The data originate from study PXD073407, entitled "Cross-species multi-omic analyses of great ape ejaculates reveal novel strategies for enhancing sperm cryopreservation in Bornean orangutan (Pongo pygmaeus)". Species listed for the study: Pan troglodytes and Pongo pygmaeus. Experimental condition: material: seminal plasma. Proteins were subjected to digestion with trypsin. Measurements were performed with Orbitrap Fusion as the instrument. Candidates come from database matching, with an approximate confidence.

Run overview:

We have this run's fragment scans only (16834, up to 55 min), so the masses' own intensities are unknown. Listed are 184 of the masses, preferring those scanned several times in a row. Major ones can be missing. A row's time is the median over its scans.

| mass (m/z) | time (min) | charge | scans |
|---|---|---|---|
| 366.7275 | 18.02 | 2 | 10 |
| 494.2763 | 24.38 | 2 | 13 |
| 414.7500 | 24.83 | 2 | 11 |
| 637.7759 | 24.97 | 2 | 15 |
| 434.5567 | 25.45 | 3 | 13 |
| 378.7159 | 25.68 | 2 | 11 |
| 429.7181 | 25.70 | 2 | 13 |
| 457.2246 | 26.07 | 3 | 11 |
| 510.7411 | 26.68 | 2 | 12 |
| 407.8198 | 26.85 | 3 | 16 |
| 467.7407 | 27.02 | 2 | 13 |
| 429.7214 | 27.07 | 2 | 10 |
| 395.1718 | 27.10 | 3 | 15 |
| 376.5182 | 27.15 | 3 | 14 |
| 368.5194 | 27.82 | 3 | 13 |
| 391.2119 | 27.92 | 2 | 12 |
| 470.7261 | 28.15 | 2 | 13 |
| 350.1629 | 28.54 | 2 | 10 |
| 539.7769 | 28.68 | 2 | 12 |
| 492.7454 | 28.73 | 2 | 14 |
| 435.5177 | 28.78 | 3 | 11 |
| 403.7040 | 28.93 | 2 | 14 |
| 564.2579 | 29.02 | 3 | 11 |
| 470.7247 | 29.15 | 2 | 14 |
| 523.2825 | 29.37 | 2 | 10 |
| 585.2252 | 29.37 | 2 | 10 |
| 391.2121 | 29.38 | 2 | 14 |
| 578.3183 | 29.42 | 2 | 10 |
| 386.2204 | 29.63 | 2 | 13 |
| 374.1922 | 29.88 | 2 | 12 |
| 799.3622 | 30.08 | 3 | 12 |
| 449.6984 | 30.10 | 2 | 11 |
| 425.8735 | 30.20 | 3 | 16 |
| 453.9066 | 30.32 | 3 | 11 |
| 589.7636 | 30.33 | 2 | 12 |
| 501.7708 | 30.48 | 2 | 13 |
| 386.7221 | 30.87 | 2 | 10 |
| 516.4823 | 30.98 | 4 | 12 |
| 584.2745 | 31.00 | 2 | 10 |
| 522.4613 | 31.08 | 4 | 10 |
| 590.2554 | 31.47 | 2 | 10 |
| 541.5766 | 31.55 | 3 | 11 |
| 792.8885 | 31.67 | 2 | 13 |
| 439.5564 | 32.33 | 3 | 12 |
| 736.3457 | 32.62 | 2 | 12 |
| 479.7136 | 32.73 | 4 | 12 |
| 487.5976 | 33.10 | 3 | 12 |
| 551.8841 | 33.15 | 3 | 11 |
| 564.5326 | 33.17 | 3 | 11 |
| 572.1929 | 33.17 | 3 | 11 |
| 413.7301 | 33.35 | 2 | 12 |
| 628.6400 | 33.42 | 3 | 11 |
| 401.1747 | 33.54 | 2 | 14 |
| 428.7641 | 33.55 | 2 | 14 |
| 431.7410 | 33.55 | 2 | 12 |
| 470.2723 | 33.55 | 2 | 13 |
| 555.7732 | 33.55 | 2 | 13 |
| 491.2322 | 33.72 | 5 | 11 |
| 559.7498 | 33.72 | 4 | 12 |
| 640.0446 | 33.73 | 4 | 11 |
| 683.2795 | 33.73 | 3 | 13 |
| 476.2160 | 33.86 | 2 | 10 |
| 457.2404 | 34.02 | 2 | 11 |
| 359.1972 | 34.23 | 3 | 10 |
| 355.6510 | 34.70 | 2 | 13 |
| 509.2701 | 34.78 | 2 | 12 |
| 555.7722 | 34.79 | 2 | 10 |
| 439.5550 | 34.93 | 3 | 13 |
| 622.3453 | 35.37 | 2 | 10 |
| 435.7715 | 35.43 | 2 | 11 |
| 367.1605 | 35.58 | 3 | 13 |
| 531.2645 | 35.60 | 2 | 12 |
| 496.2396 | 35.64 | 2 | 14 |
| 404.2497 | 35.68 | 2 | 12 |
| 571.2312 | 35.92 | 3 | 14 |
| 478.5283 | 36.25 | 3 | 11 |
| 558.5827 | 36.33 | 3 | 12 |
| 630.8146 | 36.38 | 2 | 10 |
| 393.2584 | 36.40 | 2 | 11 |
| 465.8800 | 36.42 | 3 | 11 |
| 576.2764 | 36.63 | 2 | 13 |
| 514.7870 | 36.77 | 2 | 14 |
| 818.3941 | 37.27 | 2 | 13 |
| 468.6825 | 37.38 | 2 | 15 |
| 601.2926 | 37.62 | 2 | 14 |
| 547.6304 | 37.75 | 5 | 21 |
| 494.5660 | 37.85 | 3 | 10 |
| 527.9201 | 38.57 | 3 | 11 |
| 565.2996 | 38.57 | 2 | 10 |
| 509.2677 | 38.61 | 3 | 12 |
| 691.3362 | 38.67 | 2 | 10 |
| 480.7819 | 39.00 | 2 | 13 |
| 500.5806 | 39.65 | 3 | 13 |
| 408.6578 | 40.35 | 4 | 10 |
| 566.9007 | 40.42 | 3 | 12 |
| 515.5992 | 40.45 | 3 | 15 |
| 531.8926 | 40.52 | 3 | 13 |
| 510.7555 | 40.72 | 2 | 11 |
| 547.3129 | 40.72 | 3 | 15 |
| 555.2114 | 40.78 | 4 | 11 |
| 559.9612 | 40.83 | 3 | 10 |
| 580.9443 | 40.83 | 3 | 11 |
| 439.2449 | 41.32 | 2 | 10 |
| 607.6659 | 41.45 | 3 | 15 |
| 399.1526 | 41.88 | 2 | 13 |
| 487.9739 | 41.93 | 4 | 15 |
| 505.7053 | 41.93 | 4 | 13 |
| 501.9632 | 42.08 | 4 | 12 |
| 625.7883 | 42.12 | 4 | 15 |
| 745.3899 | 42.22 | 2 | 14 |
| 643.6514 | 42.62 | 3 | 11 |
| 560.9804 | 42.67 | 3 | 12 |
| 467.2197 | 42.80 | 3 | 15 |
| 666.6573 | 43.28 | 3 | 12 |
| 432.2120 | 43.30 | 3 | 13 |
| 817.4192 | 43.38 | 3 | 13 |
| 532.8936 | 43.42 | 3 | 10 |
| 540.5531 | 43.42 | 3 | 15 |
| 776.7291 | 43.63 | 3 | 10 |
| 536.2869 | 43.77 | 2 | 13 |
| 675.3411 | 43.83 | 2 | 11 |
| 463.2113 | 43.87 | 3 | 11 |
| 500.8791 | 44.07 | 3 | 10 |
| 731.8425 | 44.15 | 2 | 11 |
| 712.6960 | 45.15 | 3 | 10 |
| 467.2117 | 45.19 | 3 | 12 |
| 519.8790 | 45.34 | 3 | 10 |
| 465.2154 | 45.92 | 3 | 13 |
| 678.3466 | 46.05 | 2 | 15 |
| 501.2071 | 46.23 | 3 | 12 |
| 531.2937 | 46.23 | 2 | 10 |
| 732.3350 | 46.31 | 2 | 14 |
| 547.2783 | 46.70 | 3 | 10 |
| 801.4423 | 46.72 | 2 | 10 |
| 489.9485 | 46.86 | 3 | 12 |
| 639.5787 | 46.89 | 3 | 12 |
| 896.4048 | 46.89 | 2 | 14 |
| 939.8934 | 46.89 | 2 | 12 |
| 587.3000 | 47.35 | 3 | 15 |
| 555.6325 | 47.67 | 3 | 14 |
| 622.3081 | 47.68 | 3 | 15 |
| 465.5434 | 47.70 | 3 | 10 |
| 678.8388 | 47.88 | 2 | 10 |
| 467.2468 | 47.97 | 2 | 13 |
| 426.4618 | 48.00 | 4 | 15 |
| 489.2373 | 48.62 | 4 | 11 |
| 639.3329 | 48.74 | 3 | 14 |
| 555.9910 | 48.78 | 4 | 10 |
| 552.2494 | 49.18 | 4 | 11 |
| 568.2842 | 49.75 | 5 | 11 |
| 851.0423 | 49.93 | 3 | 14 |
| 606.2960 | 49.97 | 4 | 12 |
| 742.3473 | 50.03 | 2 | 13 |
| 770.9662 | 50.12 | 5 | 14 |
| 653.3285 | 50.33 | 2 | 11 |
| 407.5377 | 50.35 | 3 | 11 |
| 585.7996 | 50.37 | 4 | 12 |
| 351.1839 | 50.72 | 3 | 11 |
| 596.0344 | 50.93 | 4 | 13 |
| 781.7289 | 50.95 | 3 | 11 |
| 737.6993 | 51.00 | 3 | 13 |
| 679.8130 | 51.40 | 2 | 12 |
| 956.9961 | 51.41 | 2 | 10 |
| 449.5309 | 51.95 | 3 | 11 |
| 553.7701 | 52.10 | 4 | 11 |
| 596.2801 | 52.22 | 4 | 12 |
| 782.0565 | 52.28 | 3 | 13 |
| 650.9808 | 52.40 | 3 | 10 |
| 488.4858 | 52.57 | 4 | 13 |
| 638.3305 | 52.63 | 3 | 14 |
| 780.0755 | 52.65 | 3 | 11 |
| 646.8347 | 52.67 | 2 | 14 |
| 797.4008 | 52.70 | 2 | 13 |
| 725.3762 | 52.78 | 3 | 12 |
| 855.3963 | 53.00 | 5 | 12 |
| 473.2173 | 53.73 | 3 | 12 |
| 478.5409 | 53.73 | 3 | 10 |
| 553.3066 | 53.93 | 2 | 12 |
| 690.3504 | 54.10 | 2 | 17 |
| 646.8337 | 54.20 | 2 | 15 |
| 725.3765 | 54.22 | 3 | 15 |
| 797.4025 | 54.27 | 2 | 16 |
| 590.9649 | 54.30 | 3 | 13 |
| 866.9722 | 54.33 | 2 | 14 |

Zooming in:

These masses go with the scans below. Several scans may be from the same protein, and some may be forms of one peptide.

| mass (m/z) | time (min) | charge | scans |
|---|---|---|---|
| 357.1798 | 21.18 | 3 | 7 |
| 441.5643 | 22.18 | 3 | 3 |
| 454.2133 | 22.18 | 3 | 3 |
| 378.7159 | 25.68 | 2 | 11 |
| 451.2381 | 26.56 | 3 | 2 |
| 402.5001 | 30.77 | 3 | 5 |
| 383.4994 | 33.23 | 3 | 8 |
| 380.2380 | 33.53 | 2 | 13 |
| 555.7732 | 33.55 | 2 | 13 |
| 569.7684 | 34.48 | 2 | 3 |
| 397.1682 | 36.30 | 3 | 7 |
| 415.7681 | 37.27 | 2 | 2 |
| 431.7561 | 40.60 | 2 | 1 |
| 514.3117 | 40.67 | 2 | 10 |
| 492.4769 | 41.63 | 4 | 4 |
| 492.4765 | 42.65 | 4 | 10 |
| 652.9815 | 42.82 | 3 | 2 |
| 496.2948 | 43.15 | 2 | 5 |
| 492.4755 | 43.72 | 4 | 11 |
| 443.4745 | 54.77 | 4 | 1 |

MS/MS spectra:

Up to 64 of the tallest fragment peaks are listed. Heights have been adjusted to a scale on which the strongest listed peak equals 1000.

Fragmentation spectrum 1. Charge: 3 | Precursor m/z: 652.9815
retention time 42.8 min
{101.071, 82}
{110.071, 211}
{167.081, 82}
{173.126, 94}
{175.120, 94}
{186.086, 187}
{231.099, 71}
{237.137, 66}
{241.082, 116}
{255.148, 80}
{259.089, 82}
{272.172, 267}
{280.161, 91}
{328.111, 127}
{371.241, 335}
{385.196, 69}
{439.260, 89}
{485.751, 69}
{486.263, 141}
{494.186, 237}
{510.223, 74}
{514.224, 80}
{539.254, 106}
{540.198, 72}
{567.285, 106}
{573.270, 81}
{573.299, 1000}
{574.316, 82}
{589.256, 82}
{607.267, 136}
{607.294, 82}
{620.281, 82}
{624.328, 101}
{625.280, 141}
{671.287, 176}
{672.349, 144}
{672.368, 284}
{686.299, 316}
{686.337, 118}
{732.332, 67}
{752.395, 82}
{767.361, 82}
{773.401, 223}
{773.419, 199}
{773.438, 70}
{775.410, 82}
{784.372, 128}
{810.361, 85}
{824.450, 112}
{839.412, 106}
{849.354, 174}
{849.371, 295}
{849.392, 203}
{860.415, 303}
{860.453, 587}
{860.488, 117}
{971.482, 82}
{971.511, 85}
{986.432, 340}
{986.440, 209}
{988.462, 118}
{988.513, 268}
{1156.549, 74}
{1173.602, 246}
Best hit: EESPS(fo)LIGQQSTVSDVPR - 70% or EES(fo)PSLIGQQSTVSDVPR - 15%
The fragments leave the site open.
From: Fibronectin (FN1, A0A6D2WFV4)
Identified fragments under the best match:
y1+: 175.120
y2+: 272.172
y3+: 371.241
y4+: 486.263
y5+: 573.299
y6+: 672.368
y7+: 773.419
y8+: 860.453
y9+: 988.513
y11+: 1173.602
b2+: 259.089
b6+: 671.287
b7+: 784.372
y2-NH3+: 255.148
y9-NH3+: 971.482
y9-H2O++: 485.751
y11-NH3+: 1156.549
b2-H2O+: 241.082
b3-H2O+: 328.111
b5-H2O+: 540.198
a2+: 231.099
int(GQ): 186.086
Imm-Q: 101.071

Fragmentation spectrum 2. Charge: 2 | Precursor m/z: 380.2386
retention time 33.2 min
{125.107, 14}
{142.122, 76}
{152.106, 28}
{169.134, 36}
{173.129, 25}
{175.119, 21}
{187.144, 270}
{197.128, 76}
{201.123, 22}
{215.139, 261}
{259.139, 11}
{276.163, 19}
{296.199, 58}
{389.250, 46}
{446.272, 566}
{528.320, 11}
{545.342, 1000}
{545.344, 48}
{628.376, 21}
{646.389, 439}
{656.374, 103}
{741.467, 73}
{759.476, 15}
Best hit: LTVGLTR - 99%
From: Fibronectin (FN1, A0A6D2WFV4)
Identified fragments:
y1+: 175.119
y2+: 276.163
y3+: 389.250
y4+: 446.272
y5+: 545.342
y6+: 646.389
b2+: 215.139
y2-NH3+: 259.139
y5-NH3+: 528.320
y6-H2O+: 628.376
b2-H2O+: 197.128
b3-H2O+: 296.199
a2+: 187.144
precursor+: 759.476
int(TV-CO): 173.129
int(TV): 201.123

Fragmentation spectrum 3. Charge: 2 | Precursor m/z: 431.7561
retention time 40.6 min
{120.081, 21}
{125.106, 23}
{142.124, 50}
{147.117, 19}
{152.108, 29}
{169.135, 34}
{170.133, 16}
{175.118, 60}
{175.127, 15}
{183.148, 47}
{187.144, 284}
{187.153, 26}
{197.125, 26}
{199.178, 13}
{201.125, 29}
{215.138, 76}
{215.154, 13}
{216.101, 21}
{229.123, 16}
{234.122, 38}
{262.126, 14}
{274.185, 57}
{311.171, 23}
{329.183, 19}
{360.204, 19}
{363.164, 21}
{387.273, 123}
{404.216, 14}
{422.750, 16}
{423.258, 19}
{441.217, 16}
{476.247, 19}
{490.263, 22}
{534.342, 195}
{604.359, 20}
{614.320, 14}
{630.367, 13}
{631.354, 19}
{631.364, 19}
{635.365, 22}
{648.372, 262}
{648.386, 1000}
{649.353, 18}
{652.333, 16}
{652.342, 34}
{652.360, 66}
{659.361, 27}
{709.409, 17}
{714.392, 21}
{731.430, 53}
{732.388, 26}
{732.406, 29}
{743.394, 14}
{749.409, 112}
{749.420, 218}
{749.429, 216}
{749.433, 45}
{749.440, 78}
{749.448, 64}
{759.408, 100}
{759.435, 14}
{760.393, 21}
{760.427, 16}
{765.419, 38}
Best hit: LTNFLVR - 99%
From: Fibronectin (FN1, A0A6D2WFV4)
Identified fragments:
y1+: 175.118
y2+: 274.185
y3+: 387.273
y4+: 534.342
y5+: 648.386
y6+: 749.429
b2+: 215.138
b3+: 329.183
b4+: 476.247
y5-NH3+: 631.354
y6-H2O+: 731.430
y6-NH3+: 732.406
b2-H2O+: 197.125
b3-H2O+: 311.171
a2+: 187.144
precursor-H2O++: 422.750
int(TNF): 363.164
Imm-F: 120.081

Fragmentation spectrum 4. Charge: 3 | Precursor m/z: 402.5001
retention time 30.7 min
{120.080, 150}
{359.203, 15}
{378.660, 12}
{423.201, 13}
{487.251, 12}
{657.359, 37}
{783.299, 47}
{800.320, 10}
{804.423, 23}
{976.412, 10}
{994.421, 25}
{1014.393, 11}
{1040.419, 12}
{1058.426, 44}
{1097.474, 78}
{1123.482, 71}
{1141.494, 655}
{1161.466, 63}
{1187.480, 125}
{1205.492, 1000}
Best hit: not identified

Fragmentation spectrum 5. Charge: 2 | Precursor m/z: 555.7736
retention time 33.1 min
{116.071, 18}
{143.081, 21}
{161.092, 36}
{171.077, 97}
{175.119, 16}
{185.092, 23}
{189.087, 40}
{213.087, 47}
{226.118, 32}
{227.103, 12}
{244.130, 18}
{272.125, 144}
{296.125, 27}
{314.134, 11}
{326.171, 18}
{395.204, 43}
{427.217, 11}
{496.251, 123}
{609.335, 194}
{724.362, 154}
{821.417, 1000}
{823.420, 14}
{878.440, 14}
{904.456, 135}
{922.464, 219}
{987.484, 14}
Best hit: STTPDITGYR - 99%
From: Fibronectin (FN1, A0A6D2WFV4)
Identified fragments:
y1+: 175.119
y3+: 395.204
y4+: 496.251
y5+: 609.335
y6+: 724.362
y7+: 821.417
y8+: 922.464
b2+: 189.087
y8-H2O+: 904.456
b2-H2O+: 171.077
b3-H2O+: 272.125
a2+: 161.092
int(PD-CO): 185.092
int(PD): 213.087
int(TPD-H2O): 296.125
int(TPD): 314.134
int(PDI): 326.171
int(TPDI): 427.217

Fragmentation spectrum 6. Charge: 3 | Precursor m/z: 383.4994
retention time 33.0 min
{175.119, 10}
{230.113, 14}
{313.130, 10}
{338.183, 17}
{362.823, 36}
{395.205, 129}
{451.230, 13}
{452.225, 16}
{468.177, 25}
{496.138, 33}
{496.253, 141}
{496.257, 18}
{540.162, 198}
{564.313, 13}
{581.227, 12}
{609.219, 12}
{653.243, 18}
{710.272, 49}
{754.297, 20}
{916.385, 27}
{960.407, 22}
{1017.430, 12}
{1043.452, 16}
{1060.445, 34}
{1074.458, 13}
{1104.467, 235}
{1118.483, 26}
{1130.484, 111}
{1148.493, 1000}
Compared with scan 5, this peptide measures about 37.94 Da heavier. Recurring here: scan 5's y1+, y3+ and y4+. Moved by the same mass: that scan's y8+ to 960.407.
Best hit: STTPDITGYR and a potassium ion in place of a proton (+37.956 Da), position not fixed by the fragments - 90%
From: Fibronectin (FN1, A0A6D2WFV4)
Identified fragments:
y1+: 175.119
y2+: 338.183
y3+: 395.205
y4+: 496.253
y8+: 960.407
b5+: 540.162
b6+: 653.243
b7+: 754.297
y9-H2O+: 1043.452
precursor+: 1148.493

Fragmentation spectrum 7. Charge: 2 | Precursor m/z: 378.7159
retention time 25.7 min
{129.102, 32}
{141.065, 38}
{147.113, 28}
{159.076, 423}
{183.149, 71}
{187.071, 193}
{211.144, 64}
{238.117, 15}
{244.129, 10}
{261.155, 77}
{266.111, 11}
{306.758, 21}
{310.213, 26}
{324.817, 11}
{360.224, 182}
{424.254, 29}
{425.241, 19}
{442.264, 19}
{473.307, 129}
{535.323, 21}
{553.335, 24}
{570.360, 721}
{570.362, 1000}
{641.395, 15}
Best hit: DAPIVNK - 99%
From: Fibronectin (FN1, A0A6D2WFV4)
Identified fragments:
y1+: 147.113
y2+: 261.155
y3+: 360.224
y4+: 473.307
y5+: 570.360
y6+: 641.395
b2+: 187.071
y1-H2O+: 129.102
y2-NH3+: 244.129
y5-NH3+: 553.335
b3-H2O+: 266.111
a2+: 159.076
int(PI-CO): 183.149
int(PI): 211.144
int(PIV): 310.213
int(PIVN): 424.254

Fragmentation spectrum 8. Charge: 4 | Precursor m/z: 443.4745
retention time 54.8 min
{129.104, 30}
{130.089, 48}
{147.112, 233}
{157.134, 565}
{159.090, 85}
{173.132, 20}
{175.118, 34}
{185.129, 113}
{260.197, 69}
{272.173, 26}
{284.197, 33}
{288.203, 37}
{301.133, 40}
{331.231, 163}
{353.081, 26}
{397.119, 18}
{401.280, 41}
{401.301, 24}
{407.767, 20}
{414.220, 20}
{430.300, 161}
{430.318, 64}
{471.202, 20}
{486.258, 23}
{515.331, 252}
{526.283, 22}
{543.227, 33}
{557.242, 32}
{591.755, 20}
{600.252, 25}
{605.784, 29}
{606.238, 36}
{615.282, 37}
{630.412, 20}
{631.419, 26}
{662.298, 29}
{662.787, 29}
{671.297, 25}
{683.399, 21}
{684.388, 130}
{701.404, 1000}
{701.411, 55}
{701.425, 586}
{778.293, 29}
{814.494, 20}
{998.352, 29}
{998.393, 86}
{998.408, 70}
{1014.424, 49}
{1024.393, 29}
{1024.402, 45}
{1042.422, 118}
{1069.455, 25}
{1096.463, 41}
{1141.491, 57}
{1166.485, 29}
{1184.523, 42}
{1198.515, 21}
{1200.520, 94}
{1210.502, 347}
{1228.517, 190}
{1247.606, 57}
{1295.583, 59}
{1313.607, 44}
Best hit: NLQPASEYTVSLVAIK + a calcium ion in place of two protons (+37.947 Da) (site open) - 90%
From: Fibronectin (FN1, A0A6D2WFV4)
Identified fragments:
y1+: 147.112
y2+: 260.197
y3+: 331.231
y4+: 430.300
y6+: 630.412
y11+: 1247.606
b7+: 778.293
b9+: 1042.422
b10+: 1141.491
b11+: 1228.517
b9-H2O+: 1024.402
b11-H2O+: 1210.502
a11+: 1200.520
int(LVA): 284.197

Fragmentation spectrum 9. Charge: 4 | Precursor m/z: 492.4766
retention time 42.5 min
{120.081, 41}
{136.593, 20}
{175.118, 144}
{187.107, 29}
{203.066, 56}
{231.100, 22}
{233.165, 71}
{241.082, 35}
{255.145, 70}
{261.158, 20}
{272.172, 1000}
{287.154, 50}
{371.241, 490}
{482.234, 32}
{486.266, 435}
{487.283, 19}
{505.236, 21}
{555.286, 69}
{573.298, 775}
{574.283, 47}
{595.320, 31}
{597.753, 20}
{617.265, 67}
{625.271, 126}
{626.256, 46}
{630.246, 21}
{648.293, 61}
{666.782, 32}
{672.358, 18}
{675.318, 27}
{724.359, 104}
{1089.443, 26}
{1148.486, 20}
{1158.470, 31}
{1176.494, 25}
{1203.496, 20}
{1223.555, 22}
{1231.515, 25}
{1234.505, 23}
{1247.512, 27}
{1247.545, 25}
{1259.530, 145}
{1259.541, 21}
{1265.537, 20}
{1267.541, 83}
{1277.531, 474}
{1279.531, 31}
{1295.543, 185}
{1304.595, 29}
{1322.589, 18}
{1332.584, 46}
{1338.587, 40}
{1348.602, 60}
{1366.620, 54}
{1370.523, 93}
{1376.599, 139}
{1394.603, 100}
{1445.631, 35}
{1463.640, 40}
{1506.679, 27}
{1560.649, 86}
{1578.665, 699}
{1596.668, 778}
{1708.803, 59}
Best hit: EESPSLIGQQSTVSDVPR with a calcium ion in place of two protons (+37.947 Da) (unlocalised) - 40%
From: Fibronectin (FN1, A0A6D2WFV4), if the peptide is right
Identified fragments:
y1+: 175.118
y2+: 272.172
y3+: 371.241
y4+: 486.266
y5+: 573.298
y5++: 287.154
y6+: 672.358
b12+: 1295.543
b13+: 1394.603
b15+: 1596.668
y2-NH3+: 255.145
y5-H2O+: 555.286
b10-H2O+: 1089.443
b11-H2O+: 1176.494
b12-H2O+: 1277.531
b13-H2O+: 1376.599
b14-H2O+: 1463.640
b15-H2O+: 1578.665
a12+: 1267.541
a13+: 1366.620
int(VS): 187.107
int(SD): 203.066

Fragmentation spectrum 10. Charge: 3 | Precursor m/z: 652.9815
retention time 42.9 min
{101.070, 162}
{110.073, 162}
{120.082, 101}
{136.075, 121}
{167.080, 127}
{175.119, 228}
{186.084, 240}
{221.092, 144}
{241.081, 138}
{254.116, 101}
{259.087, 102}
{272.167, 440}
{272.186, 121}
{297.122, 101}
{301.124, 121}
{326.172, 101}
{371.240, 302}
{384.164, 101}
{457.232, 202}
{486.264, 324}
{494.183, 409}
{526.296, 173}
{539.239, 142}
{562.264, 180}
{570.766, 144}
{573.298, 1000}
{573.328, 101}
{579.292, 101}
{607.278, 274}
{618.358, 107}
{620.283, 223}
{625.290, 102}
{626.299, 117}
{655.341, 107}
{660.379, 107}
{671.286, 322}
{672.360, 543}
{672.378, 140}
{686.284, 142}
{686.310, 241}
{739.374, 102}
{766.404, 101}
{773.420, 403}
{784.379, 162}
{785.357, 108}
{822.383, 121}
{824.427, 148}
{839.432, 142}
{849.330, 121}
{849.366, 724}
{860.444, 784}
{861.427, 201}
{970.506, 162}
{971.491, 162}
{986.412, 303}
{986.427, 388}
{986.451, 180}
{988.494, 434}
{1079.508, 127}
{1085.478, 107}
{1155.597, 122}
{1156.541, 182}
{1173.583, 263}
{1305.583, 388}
Best hit: EES(fo)PSLIGQQSTVSDVPR - 45% or EESPS(fo)LIGQQSTVSDVPR - 45%
The fragments leave the site open.
From: Fibronectin (FN1, A0A6D2WFV4)
Identified fragments under the best match:
y1+: 175.119
y2+: 272.167
y3+: 371.240
y4+: 486.264
y5+: 573.298
y6+: 672.360
y7+: 773.420
y8+: 860.444
y9+: 988.494
y11+: 1173.583
b6+: 671.286
b7+: 784.379
y6-NH3+: 655.341
y9-H2O+: 970.506
y9-NH3+: 971.491
y11-H2O+: 1155.597
y11-NH3+: 1156.541
b2-H2O+: 241.081
b10-H2O+: 1079.508
Imm-Q: 101.070

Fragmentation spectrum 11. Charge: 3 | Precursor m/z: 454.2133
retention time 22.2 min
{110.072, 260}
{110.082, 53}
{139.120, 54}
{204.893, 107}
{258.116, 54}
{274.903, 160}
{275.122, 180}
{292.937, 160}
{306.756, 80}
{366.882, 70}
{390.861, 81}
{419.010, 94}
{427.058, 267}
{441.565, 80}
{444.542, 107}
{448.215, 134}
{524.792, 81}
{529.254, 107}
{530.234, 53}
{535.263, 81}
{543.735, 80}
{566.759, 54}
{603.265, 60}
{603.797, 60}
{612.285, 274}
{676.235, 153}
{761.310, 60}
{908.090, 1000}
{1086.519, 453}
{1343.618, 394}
Best hit: HHPEHLSGRPR, carrying a potassium ion in place of a proton (+37.956 Da) at an undetermined site - 40%
From: Fibronectin (FN1, A0A6D2WFV4), if the peptide is right
Identified fragments:
y9+: 1086.519
y10++: 612.285
b2+: 275.122
b5+: 676.235
precursor-H2O+++: 448.215
Imm-H: 110.072

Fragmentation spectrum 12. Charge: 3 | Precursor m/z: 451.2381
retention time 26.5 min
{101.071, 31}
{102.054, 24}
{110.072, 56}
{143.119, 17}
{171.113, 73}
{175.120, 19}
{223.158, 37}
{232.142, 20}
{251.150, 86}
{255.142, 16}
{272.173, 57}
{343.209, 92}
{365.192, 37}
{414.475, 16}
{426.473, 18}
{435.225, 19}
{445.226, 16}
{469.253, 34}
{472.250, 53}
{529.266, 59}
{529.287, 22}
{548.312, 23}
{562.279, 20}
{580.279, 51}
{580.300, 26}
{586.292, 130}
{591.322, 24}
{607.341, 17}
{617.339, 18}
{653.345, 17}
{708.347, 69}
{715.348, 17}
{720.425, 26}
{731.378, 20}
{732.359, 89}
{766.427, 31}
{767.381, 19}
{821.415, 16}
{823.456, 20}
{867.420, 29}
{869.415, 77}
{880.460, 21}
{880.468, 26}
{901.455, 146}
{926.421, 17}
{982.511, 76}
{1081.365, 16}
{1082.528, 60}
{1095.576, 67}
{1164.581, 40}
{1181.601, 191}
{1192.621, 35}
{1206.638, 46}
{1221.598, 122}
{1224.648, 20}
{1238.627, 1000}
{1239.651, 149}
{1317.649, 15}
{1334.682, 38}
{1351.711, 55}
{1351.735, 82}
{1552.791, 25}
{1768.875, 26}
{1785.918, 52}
Best hit: LGVRPS(fo)QGGEAPR - 85%
From: Fibronectin (FN1, A0A6D2WFV4)
Identified fragments:
y1+: 175.120
y2+: 272.173
y3+: 343.209
y4+: 472.250
y5+: 529.266
y6+: 586.292
y9+: 926.421
y10+: 1082.528
y11+: 1181.601
y12+: 1238.627
b2+: 171.113
b7+: 766.427
b8+: 823.456
b9+: 880.460
y2-NH3+: 255.142
y11-NH3+: 1164.581
y12-NH3+: 1221.598
b12-H2O++: 580.300
a2+: 143.119
precursor+: 1351.711
Imm-Q: 101.071
Imm-E: 102.054

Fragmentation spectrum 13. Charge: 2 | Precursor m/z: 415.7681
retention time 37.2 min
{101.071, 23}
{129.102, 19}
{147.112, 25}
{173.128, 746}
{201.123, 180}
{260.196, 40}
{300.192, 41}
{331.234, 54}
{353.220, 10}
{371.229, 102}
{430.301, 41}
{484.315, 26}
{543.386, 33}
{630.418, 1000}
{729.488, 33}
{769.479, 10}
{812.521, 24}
Against scan 8, this peptide measures about 940.35 Da lighter. The peaks in common include scan 8's y1+, y2+, y3+, y4+ and y6+.
Best hit: TVSLVAIK - 99%
From: Fibronectin (FN1, A0A6D2WFV4)
Identified fragments:
y1+: 147.112
y2+: 260.196
y3+: 331.234
y4+: 430.301
y5+: 543.386
y6+: 630.418
y7+: 729.488
b2+: 201.123
y1-H2O+: 129.102
a2+: 173.128
int(VSL): 300.192
int(SLVA): 371.229

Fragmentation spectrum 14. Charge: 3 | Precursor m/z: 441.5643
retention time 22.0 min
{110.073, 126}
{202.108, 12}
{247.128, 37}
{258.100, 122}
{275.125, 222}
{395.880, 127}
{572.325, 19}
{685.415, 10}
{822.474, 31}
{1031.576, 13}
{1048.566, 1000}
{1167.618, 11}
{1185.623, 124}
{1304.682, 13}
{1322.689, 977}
Best hit: HHPEHLSGRPR - 99%
From: Fibronectin (FN1, A0A6D2WFV4)
Identified fragments:
y5+: 572.325
y6+: 685.415
y7+: 822.474
y9+: 1048.566
y10+: 1185.623
y10+++: 395.880
b2+: 275.125
y10-H2O+: 1167.618
a2+: 247.128
precursor+: 1322.689
Imm-H: 110.073

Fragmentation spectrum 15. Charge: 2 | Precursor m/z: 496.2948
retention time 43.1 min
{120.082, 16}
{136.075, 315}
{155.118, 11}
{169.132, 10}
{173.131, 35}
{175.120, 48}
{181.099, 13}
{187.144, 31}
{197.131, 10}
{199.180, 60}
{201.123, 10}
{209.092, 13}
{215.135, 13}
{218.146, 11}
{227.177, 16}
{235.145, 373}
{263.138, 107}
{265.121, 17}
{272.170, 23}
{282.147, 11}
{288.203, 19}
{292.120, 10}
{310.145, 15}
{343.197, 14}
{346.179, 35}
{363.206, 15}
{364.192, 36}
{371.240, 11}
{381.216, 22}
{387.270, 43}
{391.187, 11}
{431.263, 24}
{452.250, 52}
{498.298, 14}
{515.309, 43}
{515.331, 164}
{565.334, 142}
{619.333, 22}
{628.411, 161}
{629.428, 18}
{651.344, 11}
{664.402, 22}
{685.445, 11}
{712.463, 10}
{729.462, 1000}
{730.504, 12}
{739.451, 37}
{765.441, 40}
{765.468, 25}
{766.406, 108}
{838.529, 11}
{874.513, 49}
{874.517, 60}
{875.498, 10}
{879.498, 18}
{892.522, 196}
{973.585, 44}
Best hit: VYTIQVLR - 99%
From: Fibronectin (FN1, A0A6D2WFV4)
Identified fragments:
y1+: 175.120
y2+: 288.203
y3+: 387.270
y4+: 515.331
y5+: 628.411
y6+: 729.462
y7+: 892.522
b2+: 263.138
b3+: 364.192
y4-NH3+: 498.298
y7-H2O+: 874.513
y7-NH3+: 875.498
b3-H2O+: 346.179
a2+: 235.145
int(TIQ): 343.197
Imm-Y: 136.075

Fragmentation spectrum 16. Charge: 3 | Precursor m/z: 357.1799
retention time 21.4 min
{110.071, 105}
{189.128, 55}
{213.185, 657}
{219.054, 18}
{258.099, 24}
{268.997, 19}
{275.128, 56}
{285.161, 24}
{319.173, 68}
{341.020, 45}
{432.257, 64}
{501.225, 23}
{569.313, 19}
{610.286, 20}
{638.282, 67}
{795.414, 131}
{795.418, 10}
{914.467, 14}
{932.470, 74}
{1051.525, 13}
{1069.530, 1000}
Compared with scan 14, the neutral mass is about 253.15 Da lighter. The peaks in common include that scan's b2+. Shifted by that mass: that scan's y5+ to 319.173 (y3+ here), y6+ to 432.257 (y4+ here), y7+ to 569.313 (y5+ here), y9+ to 795.414 (y7+ here), y10+ to 932.470 (y8+ here).
Best hit: HHPEHLSGR - 99%
From: Fibronectin (FN1, A0A6D2WFV4)
Identified fragments:
y3+: 319.173
y4+: 432.257
y5+: 569.313
y5++: 285.161
y7+: 795.414
y8+: 932.470
b2+: 275.128
b4+: 501.225
b5+: 638.282
y8-H2O+: 914.467
a5+: 610.286
precursor+: 1069.530
Imm-H: 110.071

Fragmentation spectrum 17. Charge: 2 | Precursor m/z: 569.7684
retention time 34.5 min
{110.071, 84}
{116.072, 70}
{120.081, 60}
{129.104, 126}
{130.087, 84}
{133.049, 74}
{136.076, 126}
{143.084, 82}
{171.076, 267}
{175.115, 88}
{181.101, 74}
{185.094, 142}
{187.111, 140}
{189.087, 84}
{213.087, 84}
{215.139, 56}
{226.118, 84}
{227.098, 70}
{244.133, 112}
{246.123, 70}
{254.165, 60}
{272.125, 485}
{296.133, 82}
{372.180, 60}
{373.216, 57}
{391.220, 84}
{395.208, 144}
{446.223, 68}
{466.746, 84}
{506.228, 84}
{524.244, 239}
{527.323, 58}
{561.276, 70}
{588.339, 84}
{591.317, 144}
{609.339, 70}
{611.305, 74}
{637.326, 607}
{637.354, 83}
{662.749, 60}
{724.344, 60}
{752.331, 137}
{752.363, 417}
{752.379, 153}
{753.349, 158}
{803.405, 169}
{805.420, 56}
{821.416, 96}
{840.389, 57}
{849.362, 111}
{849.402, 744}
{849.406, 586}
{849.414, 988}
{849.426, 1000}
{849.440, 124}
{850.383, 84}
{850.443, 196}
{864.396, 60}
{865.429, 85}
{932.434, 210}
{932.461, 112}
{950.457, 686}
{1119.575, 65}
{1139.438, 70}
Against scan 5, the neutral mass is about 27.99 Da heavier. The peaks in common include scan 5's b2+ and y3+. Moved by the same mass: scan 5's y4+ to 524.244, y5+ to 637.326, y6+ to 752.363, y7+ to 849.414, y8+ to 950.457.
Best hit: STTPDIT(fo)GYR - 90%
From: Fibronectin (FN1, A0A6D2WFV4)
Identified fragments:
y3+: 395.208
y4+: 524.244
y5+: 637.326
y6+: 752.363
y7+: 849.414
y8+: 950.457
b2+: 189.087
y4-H2O+: 506.228
y8-H2O+: 932.434
b2-H2O+: 171.076
b3-H2O+: 272.125
Imm-Y: 136.076

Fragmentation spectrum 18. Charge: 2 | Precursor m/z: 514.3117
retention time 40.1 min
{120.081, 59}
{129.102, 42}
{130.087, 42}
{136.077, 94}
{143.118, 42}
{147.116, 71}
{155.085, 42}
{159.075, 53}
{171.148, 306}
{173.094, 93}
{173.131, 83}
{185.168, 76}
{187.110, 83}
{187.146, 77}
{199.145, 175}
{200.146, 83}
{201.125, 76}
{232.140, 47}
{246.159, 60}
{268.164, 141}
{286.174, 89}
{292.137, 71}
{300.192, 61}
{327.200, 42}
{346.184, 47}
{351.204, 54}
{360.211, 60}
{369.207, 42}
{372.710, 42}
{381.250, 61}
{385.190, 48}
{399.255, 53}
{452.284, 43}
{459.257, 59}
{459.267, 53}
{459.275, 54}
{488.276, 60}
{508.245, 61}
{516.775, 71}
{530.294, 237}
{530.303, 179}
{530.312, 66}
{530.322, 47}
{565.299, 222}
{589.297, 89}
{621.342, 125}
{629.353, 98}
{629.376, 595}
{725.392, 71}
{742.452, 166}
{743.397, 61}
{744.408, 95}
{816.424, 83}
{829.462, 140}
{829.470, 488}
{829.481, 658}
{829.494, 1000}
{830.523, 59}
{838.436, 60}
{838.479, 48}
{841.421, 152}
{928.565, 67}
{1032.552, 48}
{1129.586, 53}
Best hit: VVSIVALNGR - 99%
From: Fibronectin (FN1, A0A6D2WFV4)
Identified fragments:
y2+: 232.140
y3+: 346.184
y4+: 459.267
y5+: 530.303
y6+: 629.376
y7+: 742.452
y8+: 829.494
y9+: 928.565
b2+: 199.145
b3+: 286.174
b4+: 399.255
b3-H2O+: 268.164
b4-H2O+: 381.250
a2+: 171.148
int(VSI): 300.192

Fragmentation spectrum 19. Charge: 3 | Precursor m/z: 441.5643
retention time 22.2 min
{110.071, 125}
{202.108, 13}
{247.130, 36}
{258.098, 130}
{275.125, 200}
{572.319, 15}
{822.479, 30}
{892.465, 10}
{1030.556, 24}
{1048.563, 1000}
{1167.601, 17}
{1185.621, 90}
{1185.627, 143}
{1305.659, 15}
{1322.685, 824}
Same precursor as scan 14 and at about the same time. Shared peaks include that scan's b2+, y9+ and y10+.
Best hit: HHPEHLSGRPR - 90%
From: Fibronectin (FN1, A0A6D2WFV4)
Identified fragments:
y9+: 1048.563
y10+: 1185.621
b2+: 275.125
y9-H2O+: 1030.556
y10-H2O+: 1167.601
a2+: 247.130
precursor+: 1322.685
Imm-H: 110.071

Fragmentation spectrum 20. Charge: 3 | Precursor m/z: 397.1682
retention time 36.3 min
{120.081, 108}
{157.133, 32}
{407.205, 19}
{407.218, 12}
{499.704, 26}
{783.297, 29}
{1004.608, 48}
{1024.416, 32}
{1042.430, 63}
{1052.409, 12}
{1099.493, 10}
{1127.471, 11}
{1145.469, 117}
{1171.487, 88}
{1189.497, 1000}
Best hit: FTNIGPDTMR, carrying a calcium ion in place of two protons (+37.947 Da) at an undetermined site - 25%
From: Fibronectin (FN1, A0A6D2WFV4), if the peptide is right
Identified fragments:
y3+: 407.205
y9+: 1042.430
b7+: 783.297
y9-H2O+: 1024.416
precursor+: 1189.497
Imm-F: 120.081

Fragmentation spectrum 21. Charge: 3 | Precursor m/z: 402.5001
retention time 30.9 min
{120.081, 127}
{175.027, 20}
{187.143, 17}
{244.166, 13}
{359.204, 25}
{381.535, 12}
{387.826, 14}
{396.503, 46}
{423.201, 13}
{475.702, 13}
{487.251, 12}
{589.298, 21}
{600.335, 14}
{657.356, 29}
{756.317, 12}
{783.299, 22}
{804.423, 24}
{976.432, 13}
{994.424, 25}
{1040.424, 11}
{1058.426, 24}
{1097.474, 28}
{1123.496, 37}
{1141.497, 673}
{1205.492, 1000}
Best hit: unidentified

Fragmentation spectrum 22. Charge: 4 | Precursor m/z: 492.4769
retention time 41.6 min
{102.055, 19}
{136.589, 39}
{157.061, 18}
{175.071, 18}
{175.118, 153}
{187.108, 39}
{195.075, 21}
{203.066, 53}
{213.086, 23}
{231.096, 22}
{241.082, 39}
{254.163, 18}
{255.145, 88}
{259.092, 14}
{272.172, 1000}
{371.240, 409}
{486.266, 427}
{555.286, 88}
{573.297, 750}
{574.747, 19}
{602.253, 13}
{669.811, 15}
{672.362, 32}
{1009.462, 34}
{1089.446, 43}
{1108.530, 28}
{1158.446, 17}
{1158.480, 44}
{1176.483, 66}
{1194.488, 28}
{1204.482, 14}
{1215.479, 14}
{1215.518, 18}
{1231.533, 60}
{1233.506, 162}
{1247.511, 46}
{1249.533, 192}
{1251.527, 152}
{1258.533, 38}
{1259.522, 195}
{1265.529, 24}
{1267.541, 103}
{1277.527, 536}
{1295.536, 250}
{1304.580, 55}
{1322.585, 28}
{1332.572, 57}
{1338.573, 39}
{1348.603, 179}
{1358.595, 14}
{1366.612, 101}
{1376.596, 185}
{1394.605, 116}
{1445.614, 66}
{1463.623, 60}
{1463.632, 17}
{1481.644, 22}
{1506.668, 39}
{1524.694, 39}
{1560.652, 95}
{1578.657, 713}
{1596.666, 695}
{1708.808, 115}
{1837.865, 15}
Best hit: no peptide assigned

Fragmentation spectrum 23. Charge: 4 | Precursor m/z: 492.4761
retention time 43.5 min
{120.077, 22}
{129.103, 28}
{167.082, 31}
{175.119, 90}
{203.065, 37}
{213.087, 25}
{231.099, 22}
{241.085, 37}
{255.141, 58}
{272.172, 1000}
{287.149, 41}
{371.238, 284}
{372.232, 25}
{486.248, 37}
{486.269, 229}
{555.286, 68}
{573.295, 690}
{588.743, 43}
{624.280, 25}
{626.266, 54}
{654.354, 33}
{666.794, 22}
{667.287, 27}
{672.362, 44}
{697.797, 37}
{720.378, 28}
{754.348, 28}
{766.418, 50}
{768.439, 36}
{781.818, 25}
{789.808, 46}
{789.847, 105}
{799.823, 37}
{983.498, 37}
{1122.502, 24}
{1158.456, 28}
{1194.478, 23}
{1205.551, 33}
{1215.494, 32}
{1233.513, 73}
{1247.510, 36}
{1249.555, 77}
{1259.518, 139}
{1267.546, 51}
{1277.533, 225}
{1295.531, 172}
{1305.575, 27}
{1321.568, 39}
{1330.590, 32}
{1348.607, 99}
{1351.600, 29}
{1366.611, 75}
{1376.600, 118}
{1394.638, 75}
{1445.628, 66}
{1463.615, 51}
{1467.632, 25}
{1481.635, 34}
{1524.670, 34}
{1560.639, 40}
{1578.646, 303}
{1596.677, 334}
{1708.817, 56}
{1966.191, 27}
Best hit: EESPSLIGQQSTVSDVPR with a calcium ion in place of two protons (+37.947 Da); the site is not settled - 40%
From: Fibronectin (FN1, A0A6D2WFV4), if the peptide is right
Identified fragments:
y1+: 175.119
y2+: 272.172
y3+: 371.238
y4+: 486.269
y5+: 573.295
y5++: 287.149
y6+: 672.362
b11+: 1194.478
b12+: 1295.531
b13+: 1394.638
b14+: 1481.635
b15+: 1596.677
y2-NH3+: 255.141
y5-H2O+: 555.286
y6-H2O+: 654.354
y9-NH3++: 486.248
b12-H2O+: 1277.533
b13-H2O+: 1376.600
b14-H2O+: 1463.615
b15-H2O+: 1578.646
a12+: 1267.546
a13+: 1366.611
int(SD): 203.065

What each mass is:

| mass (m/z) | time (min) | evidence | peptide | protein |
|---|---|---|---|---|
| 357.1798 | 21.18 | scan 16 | HHPEHLSGR | FN1 |
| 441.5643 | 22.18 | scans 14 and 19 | HHPEHLSGRPR | FN1 |
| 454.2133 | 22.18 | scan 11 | HHPEHLSGRPR with a potassium ion in place of a proton (+37.956 Da); the site is not settled (only a guess) | FN1, if the peptide is right |
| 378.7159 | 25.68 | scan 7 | DAPIVNK | FN1 |
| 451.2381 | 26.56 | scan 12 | LGVRPS(fo)QGGEAPR | FN1 |
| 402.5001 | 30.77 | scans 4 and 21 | no label | - |
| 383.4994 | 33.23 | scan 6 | STTPDITGYR + a potassium ion in place of a proton (+37.956 Da) (site open) | FN1 |
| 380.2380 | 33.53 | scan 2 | LTVGLTR | FN1 |
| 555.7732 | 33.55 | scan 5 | STTPDITGYR | FN1 |
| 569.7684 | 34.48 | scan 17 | STTPDIT(fo)GYR | FN1 |
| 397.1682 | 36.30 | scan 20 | FTNIGPDTMR with a calcium ion in place of two protons (+37.947 Da); the site is not settled (only a guess) | FN1, if the peptide is right |
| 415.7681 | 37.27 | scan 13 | TVSLVAIK | FN1 |
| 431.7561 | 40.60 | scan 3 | LTNFLVR | FN1 |
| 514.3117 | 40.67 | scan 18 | VVSIVALNGR | FN1 |
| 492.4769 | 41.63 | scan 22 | no label | - |
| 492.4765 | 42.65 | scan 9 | EESPSLIGQQSTVSDVPR + a calcium ion in place of two protons (+37.947 Da) (site open) (only a guess) | FN1, if the peptide is right |
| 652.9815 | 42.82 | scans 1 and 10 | EESPS(fo)LIGQQSTVSDVPR (site uncertain) | FN1 |
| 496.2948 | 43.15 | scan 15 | VYTIQVLR | FN1 |
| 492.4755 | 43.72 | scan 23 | EESPSLIGQQSTVSDVPR, carrying a calcium ion in place of two protons (+37.947 Da) at an undetermined site (only a guess) | FN1, if the peptide is right |
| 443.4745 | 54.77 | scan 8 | NLQPASEYTVSLVAIK + a calcium ion in place of two protons (+37.947 Da) (site open) | FN1 |

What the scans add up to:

- Scans 1, 2, 3, 5, 6, 7, 8, 10, 12, 13, 14, 15, 16, 17, 18 and 19: 12 peptides of Fibronectin (FN1, A0A6D2WFV4). These scans cover residues 1029-1035, 1055-1070, 1117-1129, 1150-1157, 1163-1169, 1198-1207, 1386-1392, 1483-1493 and 1516-1543 of its 2477 residues. Scans 9, 11, 20 and 23 may belong here too.